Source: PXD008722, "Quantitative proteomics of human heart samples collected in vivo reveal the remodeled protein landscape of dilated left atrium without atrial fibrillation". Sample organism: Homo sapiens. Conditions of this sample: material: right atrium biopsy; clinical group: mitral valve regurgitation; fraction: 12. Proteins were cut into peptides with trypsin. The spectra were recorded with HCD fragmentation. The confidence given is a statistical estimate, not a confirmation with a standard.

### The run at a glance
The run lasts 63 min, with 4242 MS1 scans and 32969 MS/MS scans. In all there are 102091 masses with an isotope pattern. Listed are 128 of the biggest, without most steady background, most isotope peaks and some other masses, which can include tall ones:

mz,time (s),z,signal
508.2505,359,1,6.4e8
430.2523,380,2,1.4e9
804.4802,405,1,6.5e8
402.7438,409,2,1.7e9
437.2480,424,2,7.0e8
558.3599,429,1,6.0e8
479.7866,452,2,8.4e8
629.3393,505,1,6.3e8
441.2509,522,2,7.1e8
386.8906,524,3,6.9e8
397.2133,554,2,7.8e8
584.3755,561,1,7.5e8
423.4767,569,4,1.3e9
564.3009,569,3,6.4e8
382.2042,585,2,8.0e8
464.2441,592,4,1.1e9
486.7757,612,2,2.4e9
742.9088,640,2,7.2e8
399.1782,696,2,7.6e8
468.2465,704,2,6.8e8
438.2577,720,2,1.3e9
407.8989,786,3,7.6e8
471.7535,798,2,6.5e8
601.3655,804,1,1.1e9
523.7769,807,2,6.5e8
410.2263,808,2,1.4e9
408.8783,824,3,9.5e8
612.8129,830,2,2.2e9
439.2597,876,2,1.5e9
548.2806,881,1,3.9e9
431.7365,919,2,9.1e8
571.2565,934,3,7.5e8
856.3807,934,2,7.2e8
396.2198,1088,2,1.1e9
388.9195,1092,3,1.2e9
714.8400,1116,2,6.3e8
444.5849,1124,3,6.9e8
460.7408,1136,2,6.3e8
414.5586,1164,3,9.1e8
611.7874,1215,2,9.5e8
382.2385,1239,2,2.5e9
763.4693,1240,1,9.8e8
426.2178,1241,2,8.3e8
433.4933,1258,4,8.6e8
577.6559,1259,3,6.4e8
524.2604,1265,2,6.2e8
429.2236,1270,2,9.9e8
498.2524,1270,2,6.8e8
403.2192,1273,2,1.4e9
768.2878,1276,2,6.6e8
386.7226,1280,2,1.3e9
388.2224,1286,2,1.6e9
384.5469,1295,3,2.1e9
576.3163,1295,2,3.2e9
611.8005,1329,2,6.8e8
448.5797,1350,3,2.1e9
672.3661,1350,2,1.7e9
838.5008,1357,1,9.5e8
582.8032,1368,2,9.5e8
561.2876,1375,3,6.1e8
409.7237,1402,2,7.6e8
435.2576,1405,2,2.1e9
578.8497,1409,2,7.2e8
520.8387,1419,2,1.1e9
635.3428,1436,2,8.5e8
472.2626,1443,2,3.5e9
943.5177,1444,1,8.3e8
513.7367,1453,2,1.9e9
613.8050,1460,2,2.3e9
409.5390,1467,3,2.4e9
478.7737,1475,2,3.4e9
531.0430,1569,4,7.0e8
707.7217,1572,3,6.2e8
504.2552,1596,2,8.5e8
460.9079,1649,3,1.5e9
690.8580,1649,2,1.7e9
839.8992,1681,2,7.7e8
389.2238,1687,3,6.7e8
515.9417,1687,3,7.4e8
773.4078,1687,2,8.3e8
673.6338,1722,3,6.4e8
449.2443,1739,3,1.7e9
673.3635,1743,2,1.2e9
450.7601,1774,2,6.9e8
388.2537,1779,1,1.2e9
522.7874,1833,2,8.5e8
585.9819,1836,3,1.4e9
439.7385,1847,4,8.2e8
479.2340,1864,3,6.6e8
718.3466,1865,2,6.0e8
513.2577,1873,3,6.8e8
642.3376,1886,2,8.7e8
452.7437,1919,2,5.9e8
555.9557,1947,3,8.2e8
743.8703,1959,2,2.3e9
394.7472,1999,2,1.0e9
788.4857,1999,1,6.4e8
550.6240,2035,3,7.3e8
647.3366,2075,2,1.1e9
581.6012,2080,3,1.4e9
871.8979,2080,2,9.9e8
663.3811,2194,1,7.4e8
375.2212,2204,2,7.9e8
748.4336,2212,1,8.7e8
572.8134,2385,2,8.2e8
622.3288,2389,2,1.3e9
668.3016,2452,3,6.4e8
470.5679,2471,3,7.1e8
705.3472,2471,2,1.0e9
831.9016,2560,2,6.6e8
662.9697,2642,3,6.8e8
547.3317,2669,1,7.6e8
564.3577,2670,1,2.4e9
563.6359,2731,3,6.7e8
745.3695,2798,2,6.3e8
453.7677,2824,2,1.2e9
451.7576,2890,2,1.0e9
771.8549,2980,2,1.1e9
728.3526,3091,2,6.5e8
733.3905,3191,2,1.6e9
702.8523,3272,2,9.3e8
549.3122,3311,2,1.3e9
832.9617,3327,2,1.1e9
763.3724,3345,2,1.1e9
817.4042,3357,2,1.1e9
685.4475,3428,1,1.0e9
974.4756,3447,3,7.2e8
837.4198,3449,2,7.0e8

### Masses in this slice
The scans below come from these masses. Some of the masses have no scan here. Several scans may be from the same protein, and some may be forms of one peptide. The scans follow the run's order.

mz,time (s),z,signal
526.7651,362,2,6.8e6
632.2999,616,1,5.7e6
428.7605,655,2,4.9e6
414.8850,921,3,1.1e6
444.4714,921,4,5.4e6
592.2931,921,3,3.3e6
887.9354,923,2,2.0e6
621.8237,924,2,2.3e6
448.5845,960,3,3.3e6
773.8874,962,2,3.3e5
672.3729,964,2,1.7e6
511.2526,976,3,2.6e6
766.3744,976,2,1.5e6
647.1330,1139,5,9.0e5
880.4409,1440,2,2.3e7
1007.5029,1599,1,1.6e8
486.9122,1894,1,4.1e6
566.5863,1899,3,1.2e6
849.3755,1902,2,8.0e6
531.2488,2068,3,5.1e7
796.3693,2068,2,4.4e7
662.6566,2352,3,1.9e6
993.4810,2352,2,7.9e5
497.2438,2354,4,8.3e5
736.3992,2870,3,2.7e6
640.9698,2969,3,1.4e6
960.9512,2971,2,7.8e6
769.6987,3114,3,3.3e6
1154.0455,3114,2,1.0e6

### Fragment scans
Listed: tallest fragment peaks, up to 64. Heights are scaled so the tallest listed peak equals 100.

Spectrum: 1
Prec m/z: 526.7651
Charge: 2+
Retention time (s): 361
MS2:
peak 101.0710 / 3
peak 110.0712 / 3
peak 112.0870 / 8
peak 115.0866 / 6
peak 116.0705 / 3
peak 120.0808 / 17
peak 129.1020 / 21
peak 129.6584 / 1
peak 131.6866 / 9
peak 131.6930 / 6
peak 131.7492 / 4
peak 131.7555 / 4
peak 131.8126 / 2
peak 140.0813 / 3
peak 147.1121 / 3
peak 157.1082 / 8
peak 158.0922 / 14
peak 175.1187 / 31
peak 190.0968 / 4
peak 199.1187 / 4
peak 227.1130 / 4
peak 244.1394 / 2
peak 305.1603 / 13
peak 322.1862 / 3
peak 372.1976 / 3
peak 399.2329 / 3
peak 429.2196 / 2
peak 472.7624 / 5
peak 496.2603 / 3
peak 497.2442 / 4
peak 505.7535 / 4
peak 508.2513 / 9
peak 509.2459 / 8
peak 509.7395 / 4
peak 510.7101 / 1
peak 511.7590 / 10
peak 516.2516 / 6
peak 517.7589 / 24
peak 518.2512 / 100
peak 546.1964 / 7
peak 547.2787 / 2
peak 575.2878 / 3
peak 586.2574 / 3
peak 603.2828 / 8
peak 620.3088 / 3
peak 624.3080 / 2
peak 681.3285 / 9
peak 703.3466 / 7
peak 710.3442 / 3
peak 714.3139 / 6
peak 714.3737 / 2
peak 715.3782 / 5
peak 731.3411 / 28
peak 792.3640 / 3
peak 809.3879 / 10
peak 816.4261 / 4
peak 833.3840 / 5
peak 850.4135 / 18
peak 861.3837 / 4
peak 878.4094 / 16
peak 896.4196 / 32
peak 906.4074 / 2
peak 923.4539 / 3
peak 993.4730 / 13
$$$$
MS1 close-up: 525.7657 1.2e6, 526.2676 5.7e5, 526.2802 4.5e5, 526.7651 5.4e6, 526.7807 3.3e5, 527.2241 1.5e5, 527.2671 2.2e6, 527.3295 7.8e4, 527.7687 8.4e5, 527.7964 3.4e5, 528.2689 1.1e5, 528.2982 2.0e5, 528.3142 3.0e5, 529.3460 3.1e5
Matched peaks: imm. Q at 101.07; imm. R-17 at 112.09; imm. F at 120.08; y1-18 at 157.11; y1-17 at 158.09; y1 at 175.12; b2-17 at 227.11; b2 at 244.14; y2-17 at 305.16; y2 at 322.19; b3 at 372.20; b4 at 429.22; b5 at 516.25; precursor-18^2 at 517.76; precursor-17^2 at 518.25; a6 at 575.29; b6-17 at 586.26; b6 at 603.28; y5 at 624.31; y6 at 681.33; a7 at 703.35; b7-17 at 714.31; b7 at 731.34; y7-17 at 792.36; y7 at 809.39; a8 at 850.41; b8-17 at 861.38; b8 at 878.41; y8 at 896.42
Matches:
1. RSQGSSQFR [firm, 99%]

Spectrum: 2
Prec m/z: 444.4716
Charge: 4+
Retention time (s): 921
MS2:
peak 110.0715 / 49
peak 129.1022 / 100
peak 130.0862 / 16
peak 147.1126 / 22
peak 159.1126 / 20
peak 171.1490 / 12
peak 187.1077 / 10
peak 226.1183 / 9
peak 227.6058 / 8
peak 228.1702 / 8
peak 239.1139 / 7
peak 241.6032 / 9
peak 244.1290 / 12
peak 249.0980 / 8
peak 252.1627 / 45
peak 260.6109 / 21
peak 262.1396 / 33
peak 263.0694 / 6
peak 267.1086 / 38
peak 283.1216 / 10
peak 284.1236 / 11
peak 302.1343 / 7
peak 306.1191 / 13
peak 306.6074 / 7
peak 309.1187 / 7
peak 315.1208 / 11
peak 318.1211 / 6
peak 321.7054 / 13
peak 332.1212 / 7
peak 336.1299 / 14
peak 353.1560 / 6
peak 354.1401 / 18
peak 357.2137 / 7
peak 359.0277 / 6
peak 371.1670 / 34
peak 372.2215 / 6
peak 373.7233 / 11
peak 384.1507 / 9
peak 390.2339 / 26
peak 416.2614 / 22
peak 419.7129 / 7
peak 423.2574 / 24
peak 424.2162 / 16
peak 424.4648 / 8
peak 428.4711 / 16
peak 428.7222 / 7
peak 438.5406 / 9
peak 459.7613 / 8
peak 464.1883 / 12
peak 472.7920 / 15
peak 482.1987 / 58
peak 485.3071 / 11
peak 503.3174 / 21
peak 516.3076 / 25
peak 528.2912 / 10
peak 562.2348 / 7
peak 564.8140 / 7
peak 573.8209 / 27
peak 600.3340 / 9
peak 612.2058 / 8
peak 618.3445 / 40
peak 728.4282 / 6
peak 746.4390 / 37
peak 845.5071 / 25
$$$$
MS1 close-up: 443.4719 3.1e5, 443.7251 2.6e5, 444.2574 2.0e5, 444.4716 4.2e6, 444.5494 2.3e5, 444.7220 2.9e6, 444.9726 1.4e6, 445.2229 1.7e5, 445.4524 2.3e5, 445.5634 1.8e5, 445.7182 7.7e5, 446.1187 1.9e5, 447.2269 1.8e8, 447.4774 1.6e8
Matched peaks: imm. H at 110.07; y1-18 at 129.10; y1-17 at 130.09; y1 at 147.11; y3-17^2 at 187.11; internal VK at 228.17; a2 at 239.11; b4^2 at 241.60; y2-18 at 244.13; b2-18 at 249.10; y4^2 at 252.16; y2 at 262.14; internal M[Oxidation]D at 263.07; b2 at 267.11; internal DSV-18 at 284.12; internal DSV at 302.13; b5-18^2 at 306.12; b5-17^2 at 306.61; b5^2 at 315.12; b3-18 at 336.13; b3 at 354.14; internal KDL at 357.21; y3-18 at 372.22; y6^2 at 373.72; y3 at 390.23; y7^2 at 423.26; precursor-64^4 at 428.47; precursor-64^4 M+1 at 428.72; b4-18 at 464.19; y8^2 at 472.79; b4 at 482.20; y4-18 at 485.31; y4 at 503.32; y9^2 at 516.31; y10-18^2 at 564.81; y10^2 at 573.82; y5-18 at 600.33; b5-17 at 612.21; y5 at 618.34; y6-18 at 728.43; y6 at 746.44; y7 at 845.51
Matches:
1. HESQM[Oxidation]DSVVKDLKDK [firm, 99%]

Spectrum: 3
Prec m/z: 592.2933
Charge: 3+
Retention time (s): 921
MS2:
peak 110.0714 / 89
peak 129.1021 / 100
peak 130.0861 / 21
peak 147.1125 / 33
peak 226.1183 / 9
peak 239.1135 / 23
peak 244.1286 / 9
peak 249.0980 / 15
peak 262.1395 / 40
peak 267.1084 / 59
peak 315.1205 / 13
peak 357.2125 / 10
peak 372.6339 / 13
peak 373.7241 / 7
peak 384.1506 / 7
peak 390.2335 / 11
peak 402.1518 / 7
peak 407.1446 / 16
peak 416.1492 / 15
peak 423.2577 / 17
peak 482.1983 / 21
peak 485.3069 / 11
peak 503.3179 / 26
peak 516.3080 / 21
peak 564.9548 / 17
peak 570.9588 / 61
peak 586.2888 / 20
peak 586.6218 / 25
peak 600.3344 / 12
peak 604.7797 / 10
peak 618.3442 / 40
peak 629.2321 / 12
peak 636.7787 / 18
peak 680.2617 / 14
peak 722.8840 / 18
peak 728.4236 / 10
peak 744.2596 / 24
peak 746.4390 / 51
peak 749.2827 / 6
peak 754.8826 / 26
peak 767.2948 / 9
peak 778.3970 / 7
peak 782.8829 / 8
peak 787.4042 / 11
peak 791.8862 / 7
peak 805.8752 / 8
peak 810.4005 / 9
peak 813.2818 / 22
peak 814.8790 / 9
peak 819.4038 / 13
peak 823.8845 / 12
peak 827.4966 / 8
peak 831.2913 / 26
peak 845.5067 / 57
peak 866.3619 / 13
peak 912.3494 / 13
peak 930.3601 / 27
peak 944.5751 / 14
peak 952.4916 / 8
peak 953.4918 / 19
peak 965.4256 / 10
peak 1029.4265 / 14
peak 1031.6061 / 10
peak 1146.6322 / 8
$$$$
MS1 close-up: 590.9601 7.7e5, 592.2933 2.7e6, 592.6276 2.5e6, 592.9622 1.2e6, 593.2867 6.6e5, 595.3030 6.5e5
The same neutral mass as scan 2, in a different charge state and at about the same time. Recurring here: scan 2's y3, y4, y5, y6, y6^2, y7, y7^2 and y9^2.
Matched peaks: imm. H at 110.07; y1-18 at 129.10; y1-17 at 130.09; y1 at 147.11; a2 at 239.11; y2-18 at 244.13; b2-18 at 249.10; y2 at 262.14; b2 at 267.11; b5^2 at 315.12; internal KDL at 357.21; b6^2 at 372.63; y6^2 at 373.72; y3 at 390.23; b7-18^2 at 407.14; b7^2 at 416.15; y7^2 at 423.26; b4 at 482.20; y4-18 at 485.31; y4 at 503.32; y9^2 at 516.31; precursor-64^3 at 570.96; precursor-18^3 at 586.29; precursor-17^3 at 586.62; y5-18 at 600.33; y5 at 618.34; b5 at 629.23; b11^2 at 636.78; b6-64 at 680.26; y13-64^2 at 722.88; y6-18 at 728.42; b6 at 744.26; y6 at 746.44; y13^2 at 754.88; b7-64 at 767.29; y14-64^2 at 787.40; b14-18^2 at 805.88; y14-18^2 at 810.40; b7-18 at 813.28; b14^2 at 814.88; y14^2 at 819.40; y7-18 at 827.50; b7 at 831.29; y7 at 845.51; b8-64 at 866.36; b8-18 at 912.35; b8 at 930.36; y8 at 944.58; b9-64 at 965.43; b9 at 1029.43; y9 at 1031.61; y10 at 1146.63
Matches:
1. HESQM[Oxidation]DSVVKDLKDK [firm, 99%]

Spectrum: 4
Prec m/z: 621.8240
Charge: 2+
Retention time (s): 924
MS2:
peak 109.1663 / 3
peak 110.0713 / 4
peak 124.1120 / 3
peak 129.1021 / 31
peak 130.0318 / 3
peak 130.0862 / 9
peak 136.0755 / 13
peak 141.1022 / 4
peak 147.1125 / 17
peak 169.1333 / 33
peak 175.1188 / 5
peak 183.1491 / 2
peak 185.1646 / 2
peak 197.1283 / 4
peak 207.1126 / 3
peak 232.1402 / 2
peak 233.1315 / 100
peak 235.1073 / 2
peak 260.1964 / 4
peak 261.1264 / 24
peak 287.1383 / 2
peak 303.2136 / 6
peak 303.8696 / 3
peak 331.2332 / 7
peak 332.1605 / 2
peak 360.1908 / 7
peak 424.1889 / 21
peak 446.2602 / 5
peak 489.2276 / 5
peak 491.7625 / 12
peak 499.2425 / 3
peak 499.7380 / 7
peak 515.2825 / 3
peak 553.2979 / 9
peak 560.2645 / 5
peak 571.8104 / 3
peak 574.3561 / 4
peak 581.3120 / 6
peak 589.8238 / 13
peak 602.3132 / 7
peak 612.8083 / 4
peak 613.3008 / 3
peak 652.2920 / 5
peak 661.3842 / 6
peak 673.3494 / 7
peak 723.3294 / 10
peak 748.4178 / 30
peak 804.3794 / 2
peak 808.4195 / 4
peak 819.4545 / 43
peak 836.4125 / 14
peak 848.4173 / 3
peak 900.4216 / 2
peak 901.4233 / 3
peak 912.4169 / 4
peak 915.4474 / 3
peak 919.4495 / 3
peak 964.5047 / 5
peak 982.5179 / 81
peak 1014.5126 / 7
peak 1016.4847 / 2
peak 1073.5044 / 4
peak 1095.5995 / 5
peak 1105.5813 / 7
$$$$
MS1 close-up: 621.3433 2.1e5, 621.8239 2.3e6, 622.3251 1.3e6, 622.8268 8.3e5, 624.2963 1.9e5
Matched peaks: y1-18 at 129.10; y1-17 at 130.09; imm. Y at 136.08; y1 at 147.11; b2-64 at 197.13; internal YA-28 at 207.11; a2 at 233.13; internal YA at 235.11; y2 at 260.20; b2 at 261.13; y3 at 331.23; b3-64 at 360.19; b3 at 424.19; y4 at 446.26; y9^2 at 491.76; y5 at 574.36; precursor-64^2 at 589.82; y6 at 661.38; y7 at 748.42; y8 at 819.45; b8-64 at 848.42; b8 at 912.42; b9-64 at 919.45; y9-18 at 964.50; y9 at 982.52; y10 at 1095.60
Matches:
1. M[Oxidation]IYASSKDAIK [firm, 99%]

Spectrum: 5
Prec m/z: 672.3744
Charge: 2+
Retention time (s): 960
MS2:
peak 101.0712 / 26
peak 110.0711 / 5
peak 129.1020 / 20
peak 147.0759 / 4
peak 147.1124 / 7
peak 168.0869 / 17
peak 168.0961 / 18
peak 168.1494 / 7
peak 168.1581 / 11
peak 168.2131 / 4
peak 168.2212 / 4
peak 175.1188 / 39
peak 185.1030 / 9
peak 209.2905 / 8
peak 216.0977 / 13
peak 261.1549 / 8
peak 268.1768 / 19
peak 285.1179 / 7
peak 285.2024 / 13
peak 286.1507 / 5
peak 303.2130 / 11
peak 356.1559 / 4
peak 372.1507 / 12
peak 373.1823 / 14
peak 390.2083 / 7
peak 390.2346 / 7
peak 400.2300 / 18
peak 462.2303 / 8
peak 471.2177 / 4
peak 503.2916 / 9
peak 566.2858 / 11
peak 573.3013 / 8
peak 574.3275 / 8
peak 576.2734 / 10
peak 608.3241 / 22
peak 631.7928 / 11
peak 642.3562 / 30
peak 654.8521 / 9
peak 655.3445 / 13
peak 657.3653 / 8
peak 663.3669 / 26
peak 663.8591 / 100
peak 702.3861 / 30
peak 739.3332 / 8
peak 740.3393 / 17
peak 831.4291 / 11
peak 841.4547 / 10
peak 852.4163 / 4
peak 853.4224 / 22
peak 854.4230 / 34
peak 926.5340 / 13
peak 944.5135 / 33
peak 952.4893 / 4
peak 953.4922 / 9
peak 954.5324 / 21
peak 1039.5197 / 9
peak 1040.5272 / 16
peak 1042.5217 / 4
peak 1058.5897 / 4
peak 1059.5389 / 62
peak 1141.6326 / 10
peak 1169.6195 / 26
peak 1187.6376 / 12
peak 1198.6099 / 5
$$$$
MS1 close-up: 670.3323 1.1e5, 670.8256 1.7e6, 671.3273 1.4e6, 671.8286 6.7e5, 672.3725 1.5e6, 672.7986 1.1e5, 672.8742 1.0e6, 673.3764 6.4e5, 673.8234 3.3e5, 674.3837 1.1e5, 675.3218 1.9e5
Matched peaks: imm. Q at 101.07; y1 at 175.12; internal SQ at 216.10; b2-17 at 268.18; b2 at 285.20; y2-17 at 286.15; y3-17 at 373.18; y3 at 390.21; b3 at 400.23; y4 at 503.29; y5 at 574.33; y10^2 at 608.32; b5 at 642.36; precursor-18^2 at 663.37; precursor-17^2 at 663.86; y6 at 702.39; y7 at 831.43; b7 at 841.45; a8 at 926.53; y8 at 944.51; b8 at 954.53; y9-17 at 1042.52; y9 at 1059.54; a10 at 1141.63; b10 at 1169.62; y10-17 at 1198.61
Matches:
1. KRDLEQAISQR [firm, 99%]

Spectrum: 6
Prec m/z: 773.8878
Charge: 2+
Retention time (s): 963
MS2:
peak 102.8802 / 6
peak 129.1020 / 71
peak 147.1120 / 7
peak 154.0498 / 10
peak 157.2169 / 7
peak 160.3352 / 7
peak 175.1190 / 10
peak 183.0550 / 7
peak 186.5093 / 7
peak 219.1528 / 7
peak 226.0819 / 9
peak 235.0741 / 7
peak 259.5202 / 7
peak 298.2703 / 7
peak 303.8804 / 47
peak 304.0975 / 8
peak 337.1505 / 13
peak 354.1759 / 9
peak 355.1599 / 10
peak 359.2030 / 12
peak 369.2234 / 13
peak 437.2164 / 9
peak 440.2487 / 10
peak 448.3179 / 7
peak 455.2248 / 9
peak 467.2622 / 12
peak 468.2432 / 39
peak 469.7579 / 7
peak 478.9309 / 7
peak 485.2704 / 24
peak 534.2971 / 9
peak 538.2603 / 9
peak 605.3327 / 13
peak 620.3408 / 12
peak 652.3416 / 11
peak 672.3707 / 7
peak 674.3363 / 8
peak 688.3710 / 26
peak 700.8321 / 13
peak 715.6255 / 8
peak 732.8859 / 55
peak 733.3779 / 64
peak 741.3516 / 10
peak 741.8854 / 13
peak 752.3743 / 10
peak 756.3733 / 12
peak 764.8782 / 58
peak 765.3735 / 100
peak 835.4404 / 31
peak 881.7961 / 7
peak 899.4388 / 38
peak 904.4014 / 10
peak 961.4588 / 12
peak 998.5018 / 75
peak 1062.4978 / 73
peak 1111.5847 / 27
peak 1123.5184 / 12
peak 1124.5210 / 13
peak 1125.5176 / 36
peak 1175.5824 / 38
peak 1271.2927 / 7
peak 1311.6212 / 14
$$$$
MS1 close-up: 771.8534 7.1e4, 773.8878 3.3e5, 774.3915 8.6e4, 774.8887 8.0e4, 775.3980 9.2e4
Matched peaks: y1-18 at 129.10; y1 at 147.11; b2-18 at 226.08; b3-18 at 354.18; b3-17 at 355.16; b4-18 at 467.26; b4-17 at 468.24; b4 at 485.27; y5 at 534.30; y6 at 605.33; y11-64^2 at 620.34; y11^2 at 652.34; y7-64 at 688.37; b12^2 at 700.83; precursor-64^2 at 741.89; y7 at 752.37; precursor-18^2 at 764.88; precursor-17^2 at 765.37; y8-64 at 835.44; y8 at 899.44; y9-64 at 998.50; y9 at 1062.50; y10-64 at 1111.58; y10 at 1175.58
Matches:
1. QDKIYFM[Oxidation]AGSSRK [firm, 99%]

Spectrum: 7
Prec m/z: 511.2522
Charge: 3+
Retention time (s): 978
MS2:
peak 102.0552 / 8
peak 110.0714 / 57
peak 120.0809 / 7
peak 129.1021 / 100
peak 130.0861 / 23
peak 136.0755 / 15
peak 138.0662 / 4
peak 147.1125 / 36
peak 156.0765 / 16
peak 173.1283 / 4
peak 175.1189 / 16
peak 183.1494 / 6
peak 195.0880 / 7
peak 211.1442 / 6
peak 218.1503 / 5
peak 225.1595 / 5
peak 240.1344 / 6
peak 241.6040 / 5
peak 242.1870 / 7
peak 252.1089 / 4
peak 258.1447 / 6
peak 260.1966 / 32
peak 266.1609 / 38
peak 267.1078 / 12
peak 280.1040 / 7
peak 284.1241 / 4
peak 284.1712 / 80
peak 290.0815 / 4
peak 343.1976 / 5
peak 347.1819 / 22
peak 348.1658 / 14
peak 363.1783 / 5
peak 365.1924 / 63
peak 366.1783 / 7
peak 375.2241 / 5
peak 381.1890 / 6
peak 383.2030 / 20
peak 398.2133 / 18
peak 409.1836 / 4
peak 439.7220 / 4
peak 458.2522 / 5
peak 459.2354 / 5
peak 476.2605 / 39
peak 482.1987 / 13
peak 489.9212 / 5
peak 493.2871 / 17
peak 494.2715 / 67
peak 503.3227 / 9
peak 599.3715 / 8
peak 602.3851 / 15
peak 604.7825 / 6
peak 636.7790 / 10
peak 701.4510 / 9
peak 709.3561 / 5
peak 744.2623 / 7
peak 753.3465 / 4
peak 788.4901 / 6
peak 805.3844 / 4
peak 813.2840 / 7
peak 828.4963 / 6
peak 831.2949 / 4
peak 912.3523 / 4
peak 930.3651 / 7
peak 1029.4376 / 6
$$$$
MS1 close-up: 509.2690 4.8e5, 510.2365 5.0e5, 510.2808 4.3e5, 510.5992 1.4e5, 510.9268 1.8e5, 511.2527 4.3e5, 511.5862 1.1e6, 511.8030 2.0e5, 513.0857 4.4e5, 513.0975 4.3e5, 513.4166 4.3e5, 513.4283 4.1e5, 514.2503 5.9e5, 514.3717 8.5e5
Compared with scan 2, the neutral mass is about 243.12 Da lighter. Recurring here: that scan's b2, b4, b4^2 and y1. Shifted by that mass: scan 2's y4 to 260.20 (y2 here), y5 to 375.22 (y3 here), y6 to 503.32 (y4 here), y7 to 602.39 (y5 here).
Matched peaks: imm. E at 102.06; imm. H at 110.07; y1-18 at 129.10; y1-17 at 130.09; y1 at 147.11; b4^2 at 241.60; y2-18 at 242.19; y2 at 260.20; b2 at 267.11; internal VKD at 343.20; y3 at 375.22; b4 at 482.20; precursor-64^3 at 489.92; y4 at 503.32; y5 at 602.39; b11^2 at 636.78; y6 at 701.45; b6 at 744.26; y7 at 788.49; b7-18 at 813.28; b7 at 831.29; b8-18 at 912.35; b8 at 930.37; b9 at 1029.44
Matches:
1. HESQM[Oxidation]DSVVKDLK [firm, 99%]

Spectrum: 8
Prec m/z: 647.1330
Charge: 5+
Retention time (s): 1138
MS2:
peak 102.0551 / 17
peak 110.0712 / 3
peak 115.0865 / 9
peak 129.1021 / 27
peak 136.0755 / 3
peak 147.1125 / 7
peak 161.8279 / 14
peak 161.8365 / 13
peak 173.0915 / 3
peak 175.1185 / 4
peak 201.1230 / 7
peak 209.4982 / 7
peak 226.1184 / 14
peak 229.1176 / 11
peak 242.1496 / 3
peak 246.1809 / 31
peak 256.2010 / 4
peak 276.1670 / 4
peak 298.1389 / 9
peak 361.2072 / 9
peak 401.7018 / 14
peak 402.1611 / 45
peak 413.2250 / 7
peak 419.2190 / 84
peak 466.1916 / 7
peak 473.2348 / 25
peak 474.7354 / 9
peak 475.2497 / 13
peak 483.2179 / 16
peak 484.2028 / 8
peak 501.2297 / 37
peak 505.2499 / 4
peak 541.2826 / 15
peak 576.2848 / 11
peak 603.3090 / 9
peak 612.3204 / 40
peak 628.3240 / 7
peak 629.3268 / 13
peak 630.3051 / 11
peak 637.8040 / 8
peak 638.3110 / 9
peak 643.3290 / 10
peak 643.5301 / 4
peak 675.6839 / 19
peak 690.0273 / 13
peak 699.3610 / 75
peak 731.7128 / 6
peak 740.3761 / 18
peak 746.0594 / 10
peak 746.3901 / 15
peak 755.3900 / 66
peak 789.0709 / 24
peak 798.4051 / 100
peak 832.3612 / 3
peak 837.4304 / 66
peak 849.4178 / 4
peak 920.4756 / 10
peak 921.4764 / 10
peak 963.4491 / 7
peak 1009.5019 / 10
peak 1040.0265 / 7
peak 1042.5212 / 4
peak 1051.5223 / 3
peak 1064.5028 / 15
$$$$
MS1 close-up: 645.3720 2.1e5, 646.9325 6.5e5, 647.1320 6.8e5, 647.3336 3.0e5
Matched peaks: imm. E at 102.06; imm. H at 110.07; y1 at 175.12; internal PQ at 226.12; y2 at 276.17; internal PAE at 298.14; y3 at 413.23; y7^2 at 419.22; y8-18^2 at 474.74; y4 at 541.28; y11^2 at 603.31; y5 at 612.32; b19^3 at 628.32; y31^5 at 629.33; y12-17^2 at 630.31; precursor-17^5 at 643.33; precursor-17^5 M+1 at 643.53; b21^3 at 675.68; b22^3 at 699.36; b23^3 at 731.71; y6 at 740.38; b24^3 at 755.39; b25^3 at 798.41; y7 at 837.43; b22-17^2 at 1040.03
Matches:
1. SERPRAPGPQAGPGPGVRDAAAPAEPQAQHTR via the M+2 peak [good, 90%]

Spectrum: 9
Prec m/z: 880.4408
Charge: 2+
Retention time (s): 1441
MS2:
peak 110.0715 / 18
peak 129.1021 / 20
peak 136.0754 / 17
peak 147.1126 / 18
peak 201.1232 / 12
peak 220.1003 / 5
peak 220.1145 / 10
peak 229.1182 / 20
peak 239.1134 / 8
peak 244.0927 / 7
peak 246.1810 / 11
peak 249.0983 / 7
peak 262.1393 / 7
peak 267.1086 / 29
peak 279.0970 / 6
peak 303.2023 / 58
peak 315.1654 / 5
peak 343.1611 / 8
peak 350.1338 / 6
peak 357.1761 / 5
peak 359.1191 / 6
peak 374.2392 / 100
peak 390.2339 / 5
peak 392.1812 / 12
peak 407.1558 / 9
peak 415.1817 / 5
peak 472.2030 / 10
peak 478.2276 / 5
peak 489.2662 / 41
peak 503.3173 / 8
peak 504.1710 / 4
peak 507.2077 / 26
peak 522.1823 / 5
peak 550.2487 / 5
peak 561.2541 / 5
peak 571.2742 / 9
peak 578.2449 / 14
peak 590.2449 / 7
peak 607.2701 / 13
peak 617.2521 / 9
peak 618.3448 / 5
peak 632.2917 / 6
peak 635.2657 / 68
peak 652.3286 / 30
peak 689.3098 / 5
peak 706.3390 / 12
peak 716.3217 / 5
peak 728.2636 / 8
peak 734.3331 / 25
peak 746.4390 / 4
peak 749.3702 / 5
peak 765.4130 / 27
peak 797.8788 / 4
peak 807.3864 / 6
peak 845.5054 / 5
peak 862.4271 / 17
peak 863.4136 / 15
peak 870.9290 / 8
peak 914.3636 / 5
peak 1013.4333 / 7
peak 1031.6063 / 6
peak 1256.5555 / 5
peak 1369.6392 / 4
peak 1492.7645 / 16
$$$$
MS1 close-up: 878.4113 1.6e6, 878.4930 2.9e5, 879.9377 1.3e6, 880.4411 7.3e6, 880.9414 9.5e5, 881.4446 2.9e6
Matched peaks: imm. H at 110.07; y1-18 at 129.10; y1 at 147.11; a2 at 239.11; b2-18 at 249.10; y2 at 262.14; b2 at 267.11; y3 at 390.23; y4 at 503.32; y5 at 618.34; b6 at 728.26; y6 at 746.44; b13^2 at 749.37; b14-18^2 at 797.88; y7 at 845.51; precursor-18^2 at 870.93; b8 at 914.36; b9 at 1013.43; y9 at 1031.61; b11 at 1256.56; b12 at 1369.64; y13 at 1492.76
Matches:
1. HESQMDSVVKDLKDK via the M+1 peak [firm, 99%]

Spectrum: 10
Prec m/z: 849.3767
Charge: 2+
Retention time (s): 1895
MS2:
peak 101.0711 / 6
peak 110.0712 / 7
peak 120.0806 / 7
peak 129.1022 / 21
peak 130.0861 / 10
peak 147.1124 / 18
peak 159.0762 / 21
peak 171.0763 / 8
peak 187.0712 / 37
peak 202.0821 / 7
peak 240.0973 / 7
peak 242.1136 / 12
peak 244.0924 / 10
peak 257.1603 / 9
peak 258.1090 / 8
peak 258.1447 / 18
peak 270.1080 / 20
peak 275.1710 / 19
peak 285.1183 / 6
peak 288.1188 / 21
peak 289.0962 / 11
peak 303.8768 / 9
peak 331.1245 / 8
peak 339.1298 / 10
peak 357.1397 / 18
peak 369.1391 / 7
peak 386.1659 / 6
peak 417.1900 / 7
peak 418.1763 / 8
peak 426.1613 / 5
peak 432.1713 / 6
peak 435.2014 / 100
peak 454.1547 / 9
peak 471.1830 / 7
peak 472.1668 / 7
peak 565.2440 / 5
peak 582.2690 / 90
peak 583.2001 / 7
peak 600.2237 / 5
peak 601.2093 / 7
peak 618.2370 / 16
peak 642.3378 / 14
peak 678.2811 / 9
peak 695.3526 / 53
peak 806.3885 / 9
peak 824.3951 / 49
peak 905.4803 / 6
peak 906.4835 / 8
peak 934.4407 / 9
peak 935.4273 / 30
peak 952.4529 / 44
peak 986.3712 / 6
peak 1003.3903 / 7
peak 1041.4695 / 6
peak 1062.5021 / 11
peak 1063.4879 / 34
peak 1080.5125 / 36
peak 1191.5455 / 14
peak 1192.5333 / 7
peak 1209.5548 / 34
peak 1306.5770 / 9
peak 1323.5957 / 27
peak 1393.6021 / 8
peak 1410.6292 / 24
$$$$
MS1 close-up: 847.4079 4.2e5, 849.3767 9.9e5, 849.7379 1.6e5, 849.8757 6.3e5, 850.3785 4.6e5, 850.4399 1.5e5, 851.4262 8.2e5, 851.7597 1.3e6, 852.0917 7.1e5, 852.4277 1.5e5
Matched peaks: imm. Q at 101.07; imm. F at 120.08; y1-18 at 129.10; y1-17 at 130.09; y1 at 147.11; a2 at 159.08; b2 at 187.07; internal SN at 202.08; internal EQ-18 at 240.10; internal NE at 244.09; y2-18 at 257.16; internal EQ at 258.11; y2-17 at 258.14; b3-18 at 270.11; y2 at 275.17; b3 at 288.12; internal C[Carbamidomethyl]Q at 289.10; internal SNE at 331.12; b4-18 at 357.14; internal EQQ at 386.17; y3-18 at 417.19; y3-17 at 418.18; internal TSNE at 432.17; y3 at 435.20; b5-18 at 471.18; b5-17 at 472.17; y4-17 at 565.24; y4 at 582.27; b6-18 at 600.22; b6-17 at 601.21; b6 at 618.24; y5 at 695.35; y6-18 at 806.39; y6 at 824.40; y7-18 at 934.44; y7-17 at 935.43; y7 at 952.45; b9-17 at 986.37; b9 at 1003.39; y8-18 at 1062.50; y8-17 at 1063.49; y8 at 1080.51; y9-18 at 1191.55; y9-17 at 1192.53; y9 at 1209.55; y10-17 at 1306.58; y10 at 1323.60; y11-17 at 1393.60; y11 at 1410.63
Matches:
1. DATSNEQQELFC[Carbamidomethyl]QK [firm, 99%]

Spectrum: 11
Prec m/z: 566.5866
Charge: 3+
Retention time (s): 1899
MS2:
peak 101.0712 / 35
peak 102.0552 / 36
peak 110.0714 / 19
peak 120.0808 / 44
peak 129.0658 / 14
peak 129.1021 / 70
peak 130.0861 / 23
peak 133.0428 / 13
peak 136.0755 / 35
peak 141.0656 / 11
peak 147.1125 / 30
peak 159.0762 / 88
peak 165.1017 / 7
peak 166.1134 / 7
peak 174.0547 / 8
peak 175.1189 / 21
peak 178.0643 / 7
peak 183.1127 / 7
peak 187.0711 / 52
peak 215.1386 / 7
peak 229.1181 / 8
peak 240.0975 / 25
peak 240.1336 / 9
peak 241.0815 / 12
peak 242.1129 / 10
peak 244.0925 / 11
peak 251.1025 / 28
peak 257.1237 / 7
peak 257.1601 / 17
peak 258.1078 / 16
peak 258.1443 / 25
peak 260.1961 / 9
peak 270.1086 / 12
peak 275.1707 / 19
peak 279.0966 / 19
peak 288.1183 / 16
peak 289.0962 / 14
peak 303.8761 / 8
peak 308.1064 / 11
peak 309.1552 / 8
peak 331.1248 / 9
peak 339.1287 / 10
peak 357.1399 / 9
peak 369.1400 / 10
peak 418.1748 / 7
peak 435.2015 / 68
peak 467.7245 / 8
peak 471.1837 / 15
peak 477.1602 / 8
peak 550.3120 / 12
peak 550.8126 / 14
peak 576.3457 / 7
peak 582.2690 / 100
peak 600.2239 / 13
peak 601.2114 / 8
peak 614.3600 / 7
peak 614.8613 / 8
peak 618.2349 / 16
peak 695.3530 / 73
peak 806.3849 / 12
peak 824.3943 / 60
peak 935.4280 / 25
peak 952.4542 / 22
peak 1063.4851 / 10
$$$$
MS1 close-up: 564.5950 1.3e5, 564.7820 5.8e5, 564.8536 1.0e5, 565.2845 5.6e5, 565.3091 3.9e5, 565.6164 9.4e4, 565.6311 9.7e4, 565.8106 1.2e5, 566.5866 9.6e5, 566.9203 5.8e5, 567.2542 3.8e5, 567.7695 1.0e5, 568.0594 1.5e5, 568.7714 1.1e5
Same neutral mass as scan 10, at another charge and at about the same time. Shared peaks include that scan's b6, y1, y2, y3, y4, y5, y6 and y7.
Matched peaks: imm. Q at 101.07; imm. E at 102.06; imm. F at 120.08; y1-18 at 129.10; y1-17 at 130.09; imm. C(cam) at 133.04; y1 at 147.11; a2 at 159.08; b2 at 187.07; internal EQ-18 at 240.10; internal NE at 244.09; internal QQ at 257.12; y2-18 at 257.16; internal EQ at 258.11; y2-17 at 258.14; b3-18 at 270.11; y2 at 275.17; b3 at 288.12; internal C[Carbamidomethyl]Q at 289.10; internal FC[Carbamidomethyl] at 308.11; internal SNE at 331.12; b4-18 at 357.14; y3-17 at 418.17; y3 at 435.20; y7-18^2 at 467.72; b5-18 at 471.18; y4 at 582.27; b6-18 at 600.22; b6-17 at 601.21; b6 at 618.23; y5 at 695.35; y6-18 at 806.38; y6 at 824.39; y7-17 at 935.43; y7 at 952.45; y8-17 at 1063.49
Matches:
1. DATSNEQQELFC[Carbamidomethyl]QK [firm, 99%]

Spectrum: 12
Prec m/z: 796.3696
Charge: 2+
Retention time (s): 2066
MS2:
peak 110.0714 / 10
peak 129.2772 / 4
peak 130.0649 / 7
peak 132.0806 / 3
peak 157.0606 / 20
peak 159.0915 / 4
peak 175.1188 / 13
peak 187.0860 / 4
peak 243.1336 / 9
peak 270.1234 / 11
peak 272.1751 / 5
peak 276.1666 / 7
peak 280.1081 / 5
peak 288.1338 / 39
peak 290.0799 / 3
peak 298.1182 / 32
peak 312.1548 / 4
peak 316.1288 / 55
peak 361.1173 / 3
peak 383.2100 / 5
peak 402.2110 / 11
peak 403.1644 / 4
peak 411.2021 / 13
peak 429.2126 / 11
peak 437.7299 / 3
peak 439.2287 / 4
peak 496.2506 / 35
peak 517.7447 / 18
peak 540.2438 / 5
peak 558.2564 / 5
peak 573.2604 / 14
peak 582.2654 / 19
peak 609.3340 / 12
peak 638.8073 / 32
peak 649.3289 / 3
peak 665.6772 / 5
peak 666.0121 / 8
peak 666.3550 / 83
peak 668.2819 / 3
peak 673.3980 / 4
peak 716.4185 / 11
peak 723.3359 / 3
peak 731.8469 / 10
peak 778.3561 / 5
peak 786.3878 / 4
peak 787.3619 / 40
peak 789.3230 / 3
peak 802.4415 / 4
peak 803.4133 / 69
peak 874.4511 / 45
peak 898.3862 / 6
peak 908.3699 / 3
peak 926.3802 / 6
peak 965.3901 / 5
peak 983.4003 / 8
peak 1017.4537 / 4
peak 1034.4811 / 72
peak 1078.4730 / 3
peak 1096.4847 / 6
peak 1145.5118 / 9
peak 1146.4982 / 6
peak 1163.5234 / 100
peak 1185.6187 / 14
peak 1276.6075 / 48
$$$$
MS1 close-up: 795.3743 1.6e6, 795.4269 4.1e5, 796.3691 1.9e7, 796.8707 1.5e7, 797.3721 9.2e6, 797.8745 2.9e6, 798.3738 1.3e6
Matched peaks: imm. H at 110.07; imm. W at 159.09; y1 at 175.12; internal IE at 243.13; y2 at 276.17; a2 at 288.13; internal EC[Carbamidomethyl] at 290.08; b2-18 at 298.12; b2 at 316.13; internal EC[Carbamidomethyl]A at 361.12; y7^2 at 402.21; internal IEC[Carbamidomethyl] at 403.16; b3-18 at 411.20; b3 at 429.21; y8^2 at 437.73; y3 at 439.23; y4 at 496.25; y9^2 at 517.74; b4-18 at 540.24; b4 at 558.26; y10-18^2 at 573.26; y10^2 at 582.27; y5 at 609.33; y11^2 at 638.81; y6-17 at 649.33; y6 at 666.36; y12-17^2 at 723.34; y12^2 at 731.85; y7-17 at 786.39; precursor-18^2 at 787.36; b6 at 789.32; y7 at 803.41; y8 at 874.45; a7 at 898.39; b7-18 at 908.37; b7 at 926.38; b8-18 at 965.39; b8 at 983.40; y9-17 at 1017.45; y9 at 1034.48; b9-18 at 1078.47; b9 at 1096.48; y10-18 at 1145.51; y10-17 at 1146.50; y10 at 1163.52; y11 at 1276.61
Matches:
1. EWIEC[Carbamidomethyl]AHGIGYTR [firm, 99%]

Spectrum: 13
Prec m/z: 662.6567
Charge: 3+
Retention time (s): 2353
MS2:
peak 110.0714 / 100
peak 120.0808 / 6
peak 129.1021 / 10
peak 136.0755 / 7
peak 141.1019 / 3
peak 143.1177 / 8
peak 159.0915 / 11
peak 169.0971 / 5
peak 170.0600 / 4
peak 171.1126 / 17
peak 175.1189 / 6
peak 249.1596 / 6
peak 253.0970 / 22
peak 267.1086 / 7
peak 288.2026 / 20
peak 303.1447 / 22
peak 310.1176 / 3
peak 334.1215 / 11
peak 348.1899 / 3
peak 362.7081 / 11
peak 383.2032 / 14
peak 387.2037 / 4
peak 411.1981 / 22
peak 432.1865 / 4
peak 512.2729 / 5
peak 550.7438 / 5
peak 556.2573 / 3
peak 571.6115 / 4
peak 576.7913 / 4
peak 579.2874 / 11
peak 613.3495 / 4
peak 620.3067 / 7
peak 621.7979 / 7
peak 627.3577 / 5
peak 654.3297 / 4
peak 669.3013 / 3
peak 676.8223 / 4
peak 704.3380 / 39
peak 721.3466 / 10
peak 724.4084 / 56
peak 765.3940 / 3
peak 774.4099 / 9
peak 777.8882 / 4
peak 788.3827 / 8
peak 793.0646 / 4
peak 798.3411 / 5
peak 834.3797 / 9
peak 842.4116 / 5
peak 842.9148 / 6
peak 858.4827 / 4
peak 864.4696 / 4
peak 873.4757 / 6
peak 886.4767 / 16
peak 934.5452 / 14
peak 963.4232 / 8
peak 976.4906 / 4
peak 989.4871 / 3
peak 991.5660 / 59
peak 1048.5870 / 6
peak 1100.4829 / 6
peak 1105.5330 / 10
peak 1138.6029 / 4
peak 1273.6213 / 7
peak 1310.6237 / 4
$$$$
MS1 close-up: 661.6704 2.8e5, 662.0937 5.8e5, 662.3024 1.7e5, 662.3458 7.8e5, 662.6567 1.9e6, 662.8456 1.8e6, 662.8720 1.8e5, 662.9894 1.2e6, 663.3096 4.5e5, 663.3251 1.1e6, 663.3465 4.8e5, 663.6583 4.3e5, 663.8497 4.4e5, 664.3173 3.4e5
Matched peaks: imm. H at 110.07; imm. F at 120.08; internal PA-28 at 141.10; internal PA at 169.10; internal HE at 267.11; y2 at 303.14; a4 at 383.20; b8^2 at 387.20; b4 at 411.20; y3 at 432.19; b10^2 at 512.27; y9^2 at 550.74; y15^3 at 571.61; b11^2 at 576.79; b6 at 579.29; b12^2 at 620.31; b13-18^2 at 676.82; y12^2 at 704.34; b14^2 at 721.35; b15^2 at 777.89; y14^2 at 788.38; y7 at 834.38; b16^2 at 842.41; b16^2 M+1 at 842.91; a9 at 858.48; b9 at 886.48; y8 at 963.42; y9 at 1100.48; y11 at 1310.62
Matches:
1. SSVHPAPPLHESMALEHF [firm, 99%]

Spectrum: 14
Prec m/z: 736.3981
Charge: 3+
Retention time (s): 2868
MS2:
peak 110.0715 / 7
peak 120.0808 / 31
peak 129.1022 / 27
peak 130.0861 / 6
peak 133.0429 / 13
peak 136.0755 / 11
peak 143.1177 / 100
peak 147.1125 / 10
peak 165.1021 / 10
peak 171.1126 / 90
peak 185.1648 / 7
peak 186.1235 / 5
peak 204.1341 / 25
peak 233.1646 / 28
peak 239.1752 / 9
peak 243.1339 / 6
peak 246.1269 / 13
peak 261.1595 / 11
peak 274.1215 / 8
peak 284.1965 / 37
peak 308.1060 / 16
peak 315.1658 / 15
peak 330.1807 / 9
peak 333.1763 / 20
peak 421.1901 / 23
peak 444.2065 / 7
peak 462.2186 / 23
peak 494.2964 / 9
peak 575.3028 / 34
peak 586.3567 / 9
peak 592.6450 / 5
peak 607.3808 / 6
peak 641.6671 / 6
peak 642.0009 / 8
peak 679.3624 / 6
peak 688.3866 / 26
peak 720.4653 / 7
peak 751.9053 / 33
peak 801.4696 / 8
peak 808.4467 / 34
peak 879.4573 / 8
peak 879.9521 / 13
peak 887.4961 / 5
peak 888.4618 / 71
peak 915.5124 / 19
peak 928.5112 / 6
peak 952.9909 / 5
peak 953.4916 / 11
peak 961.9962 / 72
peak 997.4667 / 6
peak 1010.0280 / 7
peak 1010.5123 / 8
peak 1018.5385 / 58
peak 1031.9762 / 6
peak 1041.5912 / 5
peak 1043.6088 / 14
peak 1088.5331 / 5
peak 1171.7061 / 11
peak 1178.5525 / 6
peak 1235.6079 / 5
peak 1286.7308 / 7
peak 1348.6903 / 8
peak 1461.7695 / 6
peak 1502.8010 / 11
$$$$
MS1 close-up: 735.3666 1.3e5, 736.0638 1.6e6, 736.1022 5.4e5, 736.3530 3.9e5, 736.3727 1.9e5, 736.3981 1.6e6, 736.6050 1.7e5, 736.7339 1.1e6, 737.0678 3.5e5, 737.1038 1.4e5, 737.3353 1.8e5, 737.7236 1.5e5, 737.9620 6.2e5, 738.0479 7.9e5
Matched peaks: imm. F at 120.08; y1-18 at 129.10; y1-17 at 130.09; imm. C(cam) at 133.04; a2 at 143.12; y1 at 147.11; b2 at 171.11; y2-18 at 186.12; y2 at 204.13; internal LF-28 at 233.16; internal LE at 243.13; internal C[Carbamidomethyl]L-28 at 246.13; internal LF at 261.16; internal C[Carbamidomethyl]L at 274.12; b3 at 284.20; internal FC[Carbamidomethyl] at 308.11; y3-18 at 315.17; y3 at 333.18; internal LFC[Carbamidomethyl] at 421.19; y4-18 at 444.21; y4 at 462.22; y5 at 575.30; y10^2 at 586.36; y16^3 at 641.67; y16^3 M+1 at 642.00; y17^3 at 679.36; y6 at 688.39; y13^2 at 751.91; y7 at 801.47; y14^2 at 808.45; y15-18^2 at 879.46; y15-17^2 at 879.95; y15^2 at 888.46; y8 at 915.51; y16-18^2 at 952.99; y16-17^2 at 953.49; y16^2 at 962.00; y17-17^2 at 1010.03; y17^2 at 1018.54; y9 at 1043.61; y10 at 1171.71; y11 at 1286.73; y13 at 1502.80
Matches:
1. AVLFC[Carbamidomethyl]LSEDKKNIILEEGK via the M+1 peak [firm, 99%]

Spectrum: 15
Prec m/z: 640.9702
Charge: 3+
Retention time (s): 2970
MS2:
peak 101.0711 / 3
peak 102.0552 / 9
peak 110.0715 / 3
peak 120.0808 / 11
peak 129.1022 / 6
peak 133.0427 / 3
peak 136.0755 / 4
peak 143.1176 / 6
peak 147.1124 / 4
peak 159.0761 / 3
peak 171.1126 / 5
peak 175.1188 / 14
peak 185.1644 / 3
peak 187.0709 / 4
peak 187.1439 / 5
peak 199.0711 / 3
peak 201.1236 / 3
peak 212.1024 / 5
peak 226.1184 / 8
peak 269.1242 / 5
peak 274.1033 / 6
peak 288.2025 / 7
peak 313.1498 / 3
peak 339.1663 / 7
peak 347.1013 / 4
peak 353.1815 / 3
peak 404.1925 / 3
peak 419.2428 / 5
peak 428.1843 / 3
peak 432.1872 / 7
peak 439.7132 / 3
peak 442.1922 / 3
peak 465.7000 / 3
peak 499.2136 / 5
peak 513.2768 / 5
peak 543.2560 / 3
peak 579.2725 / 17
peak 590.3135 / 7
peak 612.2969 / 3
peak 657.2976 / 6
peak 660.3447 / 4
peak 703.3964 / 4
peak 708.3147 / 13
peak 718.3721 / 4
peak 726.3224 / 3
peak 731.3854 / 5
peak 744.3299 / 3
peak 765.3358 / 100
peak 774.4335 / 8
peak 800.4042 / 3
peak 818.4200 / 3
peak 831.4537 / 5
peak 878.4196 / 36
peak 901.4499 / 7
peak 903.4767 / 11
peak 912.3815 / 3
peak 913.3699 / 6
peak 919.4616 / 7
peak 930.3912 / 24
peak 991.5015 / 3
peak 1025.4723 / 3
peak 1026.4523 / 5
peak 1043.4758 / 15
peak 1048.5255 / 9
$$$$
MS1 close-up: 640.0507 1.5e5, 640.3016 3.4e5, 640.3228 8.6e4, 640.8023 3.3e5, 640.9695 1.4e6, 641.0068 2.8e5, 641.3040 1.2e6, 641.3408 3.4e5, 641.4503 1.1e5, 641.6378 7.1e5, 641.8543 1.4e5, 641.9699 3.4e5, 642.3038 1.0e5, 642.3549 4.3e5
Matched peaks: imm. Q at 101.07; imm. E at 102.06; imm. C(cam) at 133.04; imm. Y at 136.08; internal GL-28 at 143.12; internal EG-28 at 159.08; internal GL at 171.11; y1 at 175.12; internal EG at 187.07; b2 at 212.10; internal PQ at 226.12; b3 at 269.12; internal SEG at 274.10; y2 at 288.20; internal PQS at 313.15; internal GEC[Carbamidomethyl] at 347.10; a4 at 404.19; y3 at 419.24; b4 at 432.19; y7^2 at 439.71; internal PQSE at 442.19; internal PQSEG at 499.21; internal PGYPQ at 543.26; y4 at 579.27; internal PQSEGL at 612.30; b6 at 657.30; y5 at 708.31; b7-18 at 726.32; b7 at 744.33; y6 at 765.34; y7 at 878.42; b9-18 at 912.38; b9-17 at 913.37; b9 at 930.39; y8 at 991.50; b10-18 at 1025.47; b10-17 at 1026.45; b10 at 1043.48; y9 at 1048.53
Matches:
1. NPGYPQSEGLLGEC[Carbamidomethyl]MIR [firm, 99%]

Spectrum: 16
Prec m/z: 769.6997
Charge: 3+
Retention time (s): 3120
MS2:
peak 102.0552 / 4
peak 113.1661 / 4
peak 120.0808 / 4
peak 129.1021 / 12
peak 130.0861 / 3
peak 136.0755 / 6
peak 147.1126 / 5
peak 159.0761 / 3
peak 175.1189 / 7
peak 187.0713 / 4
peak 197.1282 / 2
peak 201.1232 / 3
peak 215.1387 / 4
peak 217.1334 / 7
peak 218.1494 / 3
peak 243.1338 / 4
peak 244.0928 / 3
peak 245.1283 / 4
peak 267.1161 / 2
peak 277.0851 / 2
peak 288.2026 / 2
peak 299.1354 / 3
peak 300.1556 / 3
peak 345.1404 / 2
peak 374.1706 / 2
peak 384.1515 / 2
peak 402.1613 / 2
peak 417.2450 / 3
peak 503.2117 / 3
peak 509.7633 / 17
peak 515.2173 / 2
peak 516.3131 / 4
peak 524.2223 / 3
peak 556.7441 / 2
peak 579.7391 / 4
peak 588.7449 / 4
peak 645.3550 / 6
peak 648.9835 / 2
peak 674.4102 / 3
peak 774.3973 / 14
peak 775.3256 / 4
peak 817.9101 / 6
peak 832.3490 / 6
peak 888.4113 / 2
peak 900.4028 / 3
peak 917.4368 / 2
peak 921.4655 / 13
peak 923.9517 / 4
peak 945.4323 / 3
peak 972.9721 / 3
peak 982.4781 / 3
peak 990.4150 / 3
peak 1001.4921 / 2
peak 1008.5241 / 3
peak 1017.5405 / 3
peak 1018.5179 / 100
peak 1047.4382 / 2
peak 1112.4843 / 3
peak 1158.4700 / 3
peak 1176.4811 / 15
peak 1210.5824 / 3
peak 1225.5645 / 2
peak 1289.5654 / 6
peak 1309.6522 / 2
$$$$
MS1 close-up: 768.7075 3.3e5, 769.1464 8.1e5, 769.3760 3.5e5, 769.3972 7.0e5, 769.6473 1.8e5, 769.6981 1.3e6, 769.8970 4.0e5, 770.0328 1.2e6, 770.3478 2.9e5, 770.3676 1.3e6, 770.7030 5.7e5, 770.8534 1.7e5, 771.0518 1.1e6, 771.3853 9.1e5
Matched peaks: imm. E at 102.06; imm. F at 120.08; a2 at 159.08; y1 at 175.12; b2 at 187.07; internal EI-28 at 215.14; internal PF-28 at 217.13; internal EI at 243.13; b3 at 244.09; internal PF at 245.13; internal M[Oxidation]E at 277.09; b4 at 345.14; internal PFE at 374.17; b5-18 at 384.15; b5 at 402.16; y3 at 417.25; internal PFEE at 503.21; y8^2 at 509.76; b11-18^2 at 515.22; y4 at 516.31; b11^2 at 524.22; b12-18^2 at 579.74; b12^2 at 588.74; y5 at 645.36; y6 at 774.40; b10 at 900.40; y7 at 921.47; y17-18^2 at 972.97; y8-17 at 1001.49; y8 at 1018.52; b11 at 1047.44; b12-64 at 1112.48; b12-18 at 1158.47; b12 at 1176.48; b13-64 at 1225.56; b13 at 1289.57
Matches:
1. ADGTGPTKGDM[Oxidation]EIPFEEVLER [firm, 99%]

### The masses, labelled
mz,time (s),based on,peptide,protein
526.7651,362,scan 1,RSQGSSQFR,PPP2R5A
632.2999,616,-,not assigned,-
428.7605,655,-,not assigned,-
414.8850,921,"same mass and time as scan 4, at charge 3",M[Oxidation]IYASSKDAIK,CFL1 (or a close relative)
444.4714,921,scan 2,HESQM[Oxidation]DSVVKDLKDK,REEP5
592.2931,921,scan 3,HESQM[Oxidation]DSVVKDLKDK,REEP5
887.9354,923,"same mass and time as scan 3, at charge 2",HESQM[Oxidation]DSVVKDLKDK,REEP5
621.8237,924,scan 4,M[Oxidation]IYASSKDAIK,CFL1 (or a close relative)
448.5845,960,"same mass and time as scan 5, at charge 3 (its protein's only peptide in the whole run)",KRDLEQAISQR,RELA (rests on one peptide)
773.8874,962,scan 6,QDKIYFM[Oxidation]AGSSRK,HSP90B1
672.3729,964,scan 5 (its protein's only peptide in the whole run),KRDLEQAISQR,RELA (rests on one peptide)
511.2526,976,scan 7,HESQM[Oxidation]DSVVKDLK,REEP5
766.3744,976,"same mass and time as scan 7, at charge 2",HESQM[Oxidation]DSVVKDLK,REEP5
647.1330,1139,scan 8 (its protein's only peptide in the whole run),SERPRAPGPQAGPGPGVRDAAAPAEPQAQHTR via the M+2 peak,WFS1 (rests on one peptide)
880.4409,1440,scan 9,HESQMDSVVKDLKDK via the M+1 peak,REEP5
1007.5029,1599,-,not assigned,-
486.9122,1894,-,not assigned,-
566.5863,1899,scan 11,DATSNEQQELFC[Carbamidomethyl]QK,PPP2R5A
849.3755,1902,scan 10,DATSNEQQELFC[Carbamidomethyl]QK,PPP2R5A
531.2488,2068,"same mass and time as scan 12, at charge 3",EWIEC[Carbamidomethyl]AHGIGYTR,NDUFS5
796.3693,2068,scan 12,EWIEC[Carbamidomethyl]AHGIGYTR,NDUFS5
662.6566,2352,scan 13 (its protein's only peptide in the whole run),SSVHPAPPLHESMALEHF,AQP7 (rests on one peptide)
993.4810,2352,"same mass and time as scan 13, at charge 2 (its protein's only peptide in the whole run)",SSVHPAPPLHESMALEHF,AQP7 (rests on one peptide)
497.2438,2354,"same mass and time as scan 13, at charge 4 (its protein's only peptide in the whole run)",SSVHPAPPLHESMALEHF,AQP7 (rests on one peptide)
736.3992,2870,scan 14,AVLFC[Carbamidomethyl]LSEDKKNIILEEGK via the M+1 peak,CFL1
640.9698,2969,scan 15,NPGYPQSEGLLGEC[Carbamidomethyl]MIR,SH3GL1
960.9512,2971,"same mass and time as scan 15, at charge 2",NPGYPQSEGLLGEC[Carbamidomethyl]MIR,SH3GL1
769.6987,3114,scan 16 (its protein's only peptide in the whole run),ADGTGPTKGDM[Oxidation]EIPFEEVLER,WFS1 (rests on one peptide)
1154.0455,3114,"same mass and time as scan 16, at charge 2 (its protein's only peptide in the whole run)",ADGTGPTKGDM[Oxidation]EIPFEEVLER,WFS1 (rests on one peptide)

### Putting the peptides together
- Scans 1, 10 and 11: 2 peptides of Serine/threonine-protein phosphatase 2A 56 kDa regulatory subunit alpha isoform (PPP2R5A, Q15172). These scans cover residues 37-45 and 61-74 of its 486 residues.
- Scans 2, 3, 7 and 9: 2 peptides of Receptor expression-enhancing protein 5 (REEP5, Q00765). These scans cover residues 148-162 of its 189 residues.
- Scans 4 and 14: 2 peptides of Cofilin-1 (CFL1, P23528). These scans cover residues 35-53 and 115-125 of its 166 residues. 1 of the peptides could also come from a close relative.
- Scans 8 and 16: 2 peptides of Wolframin (WFS1, O76024). These scans cover residues 38-69 and 74-94 of its 890 residues.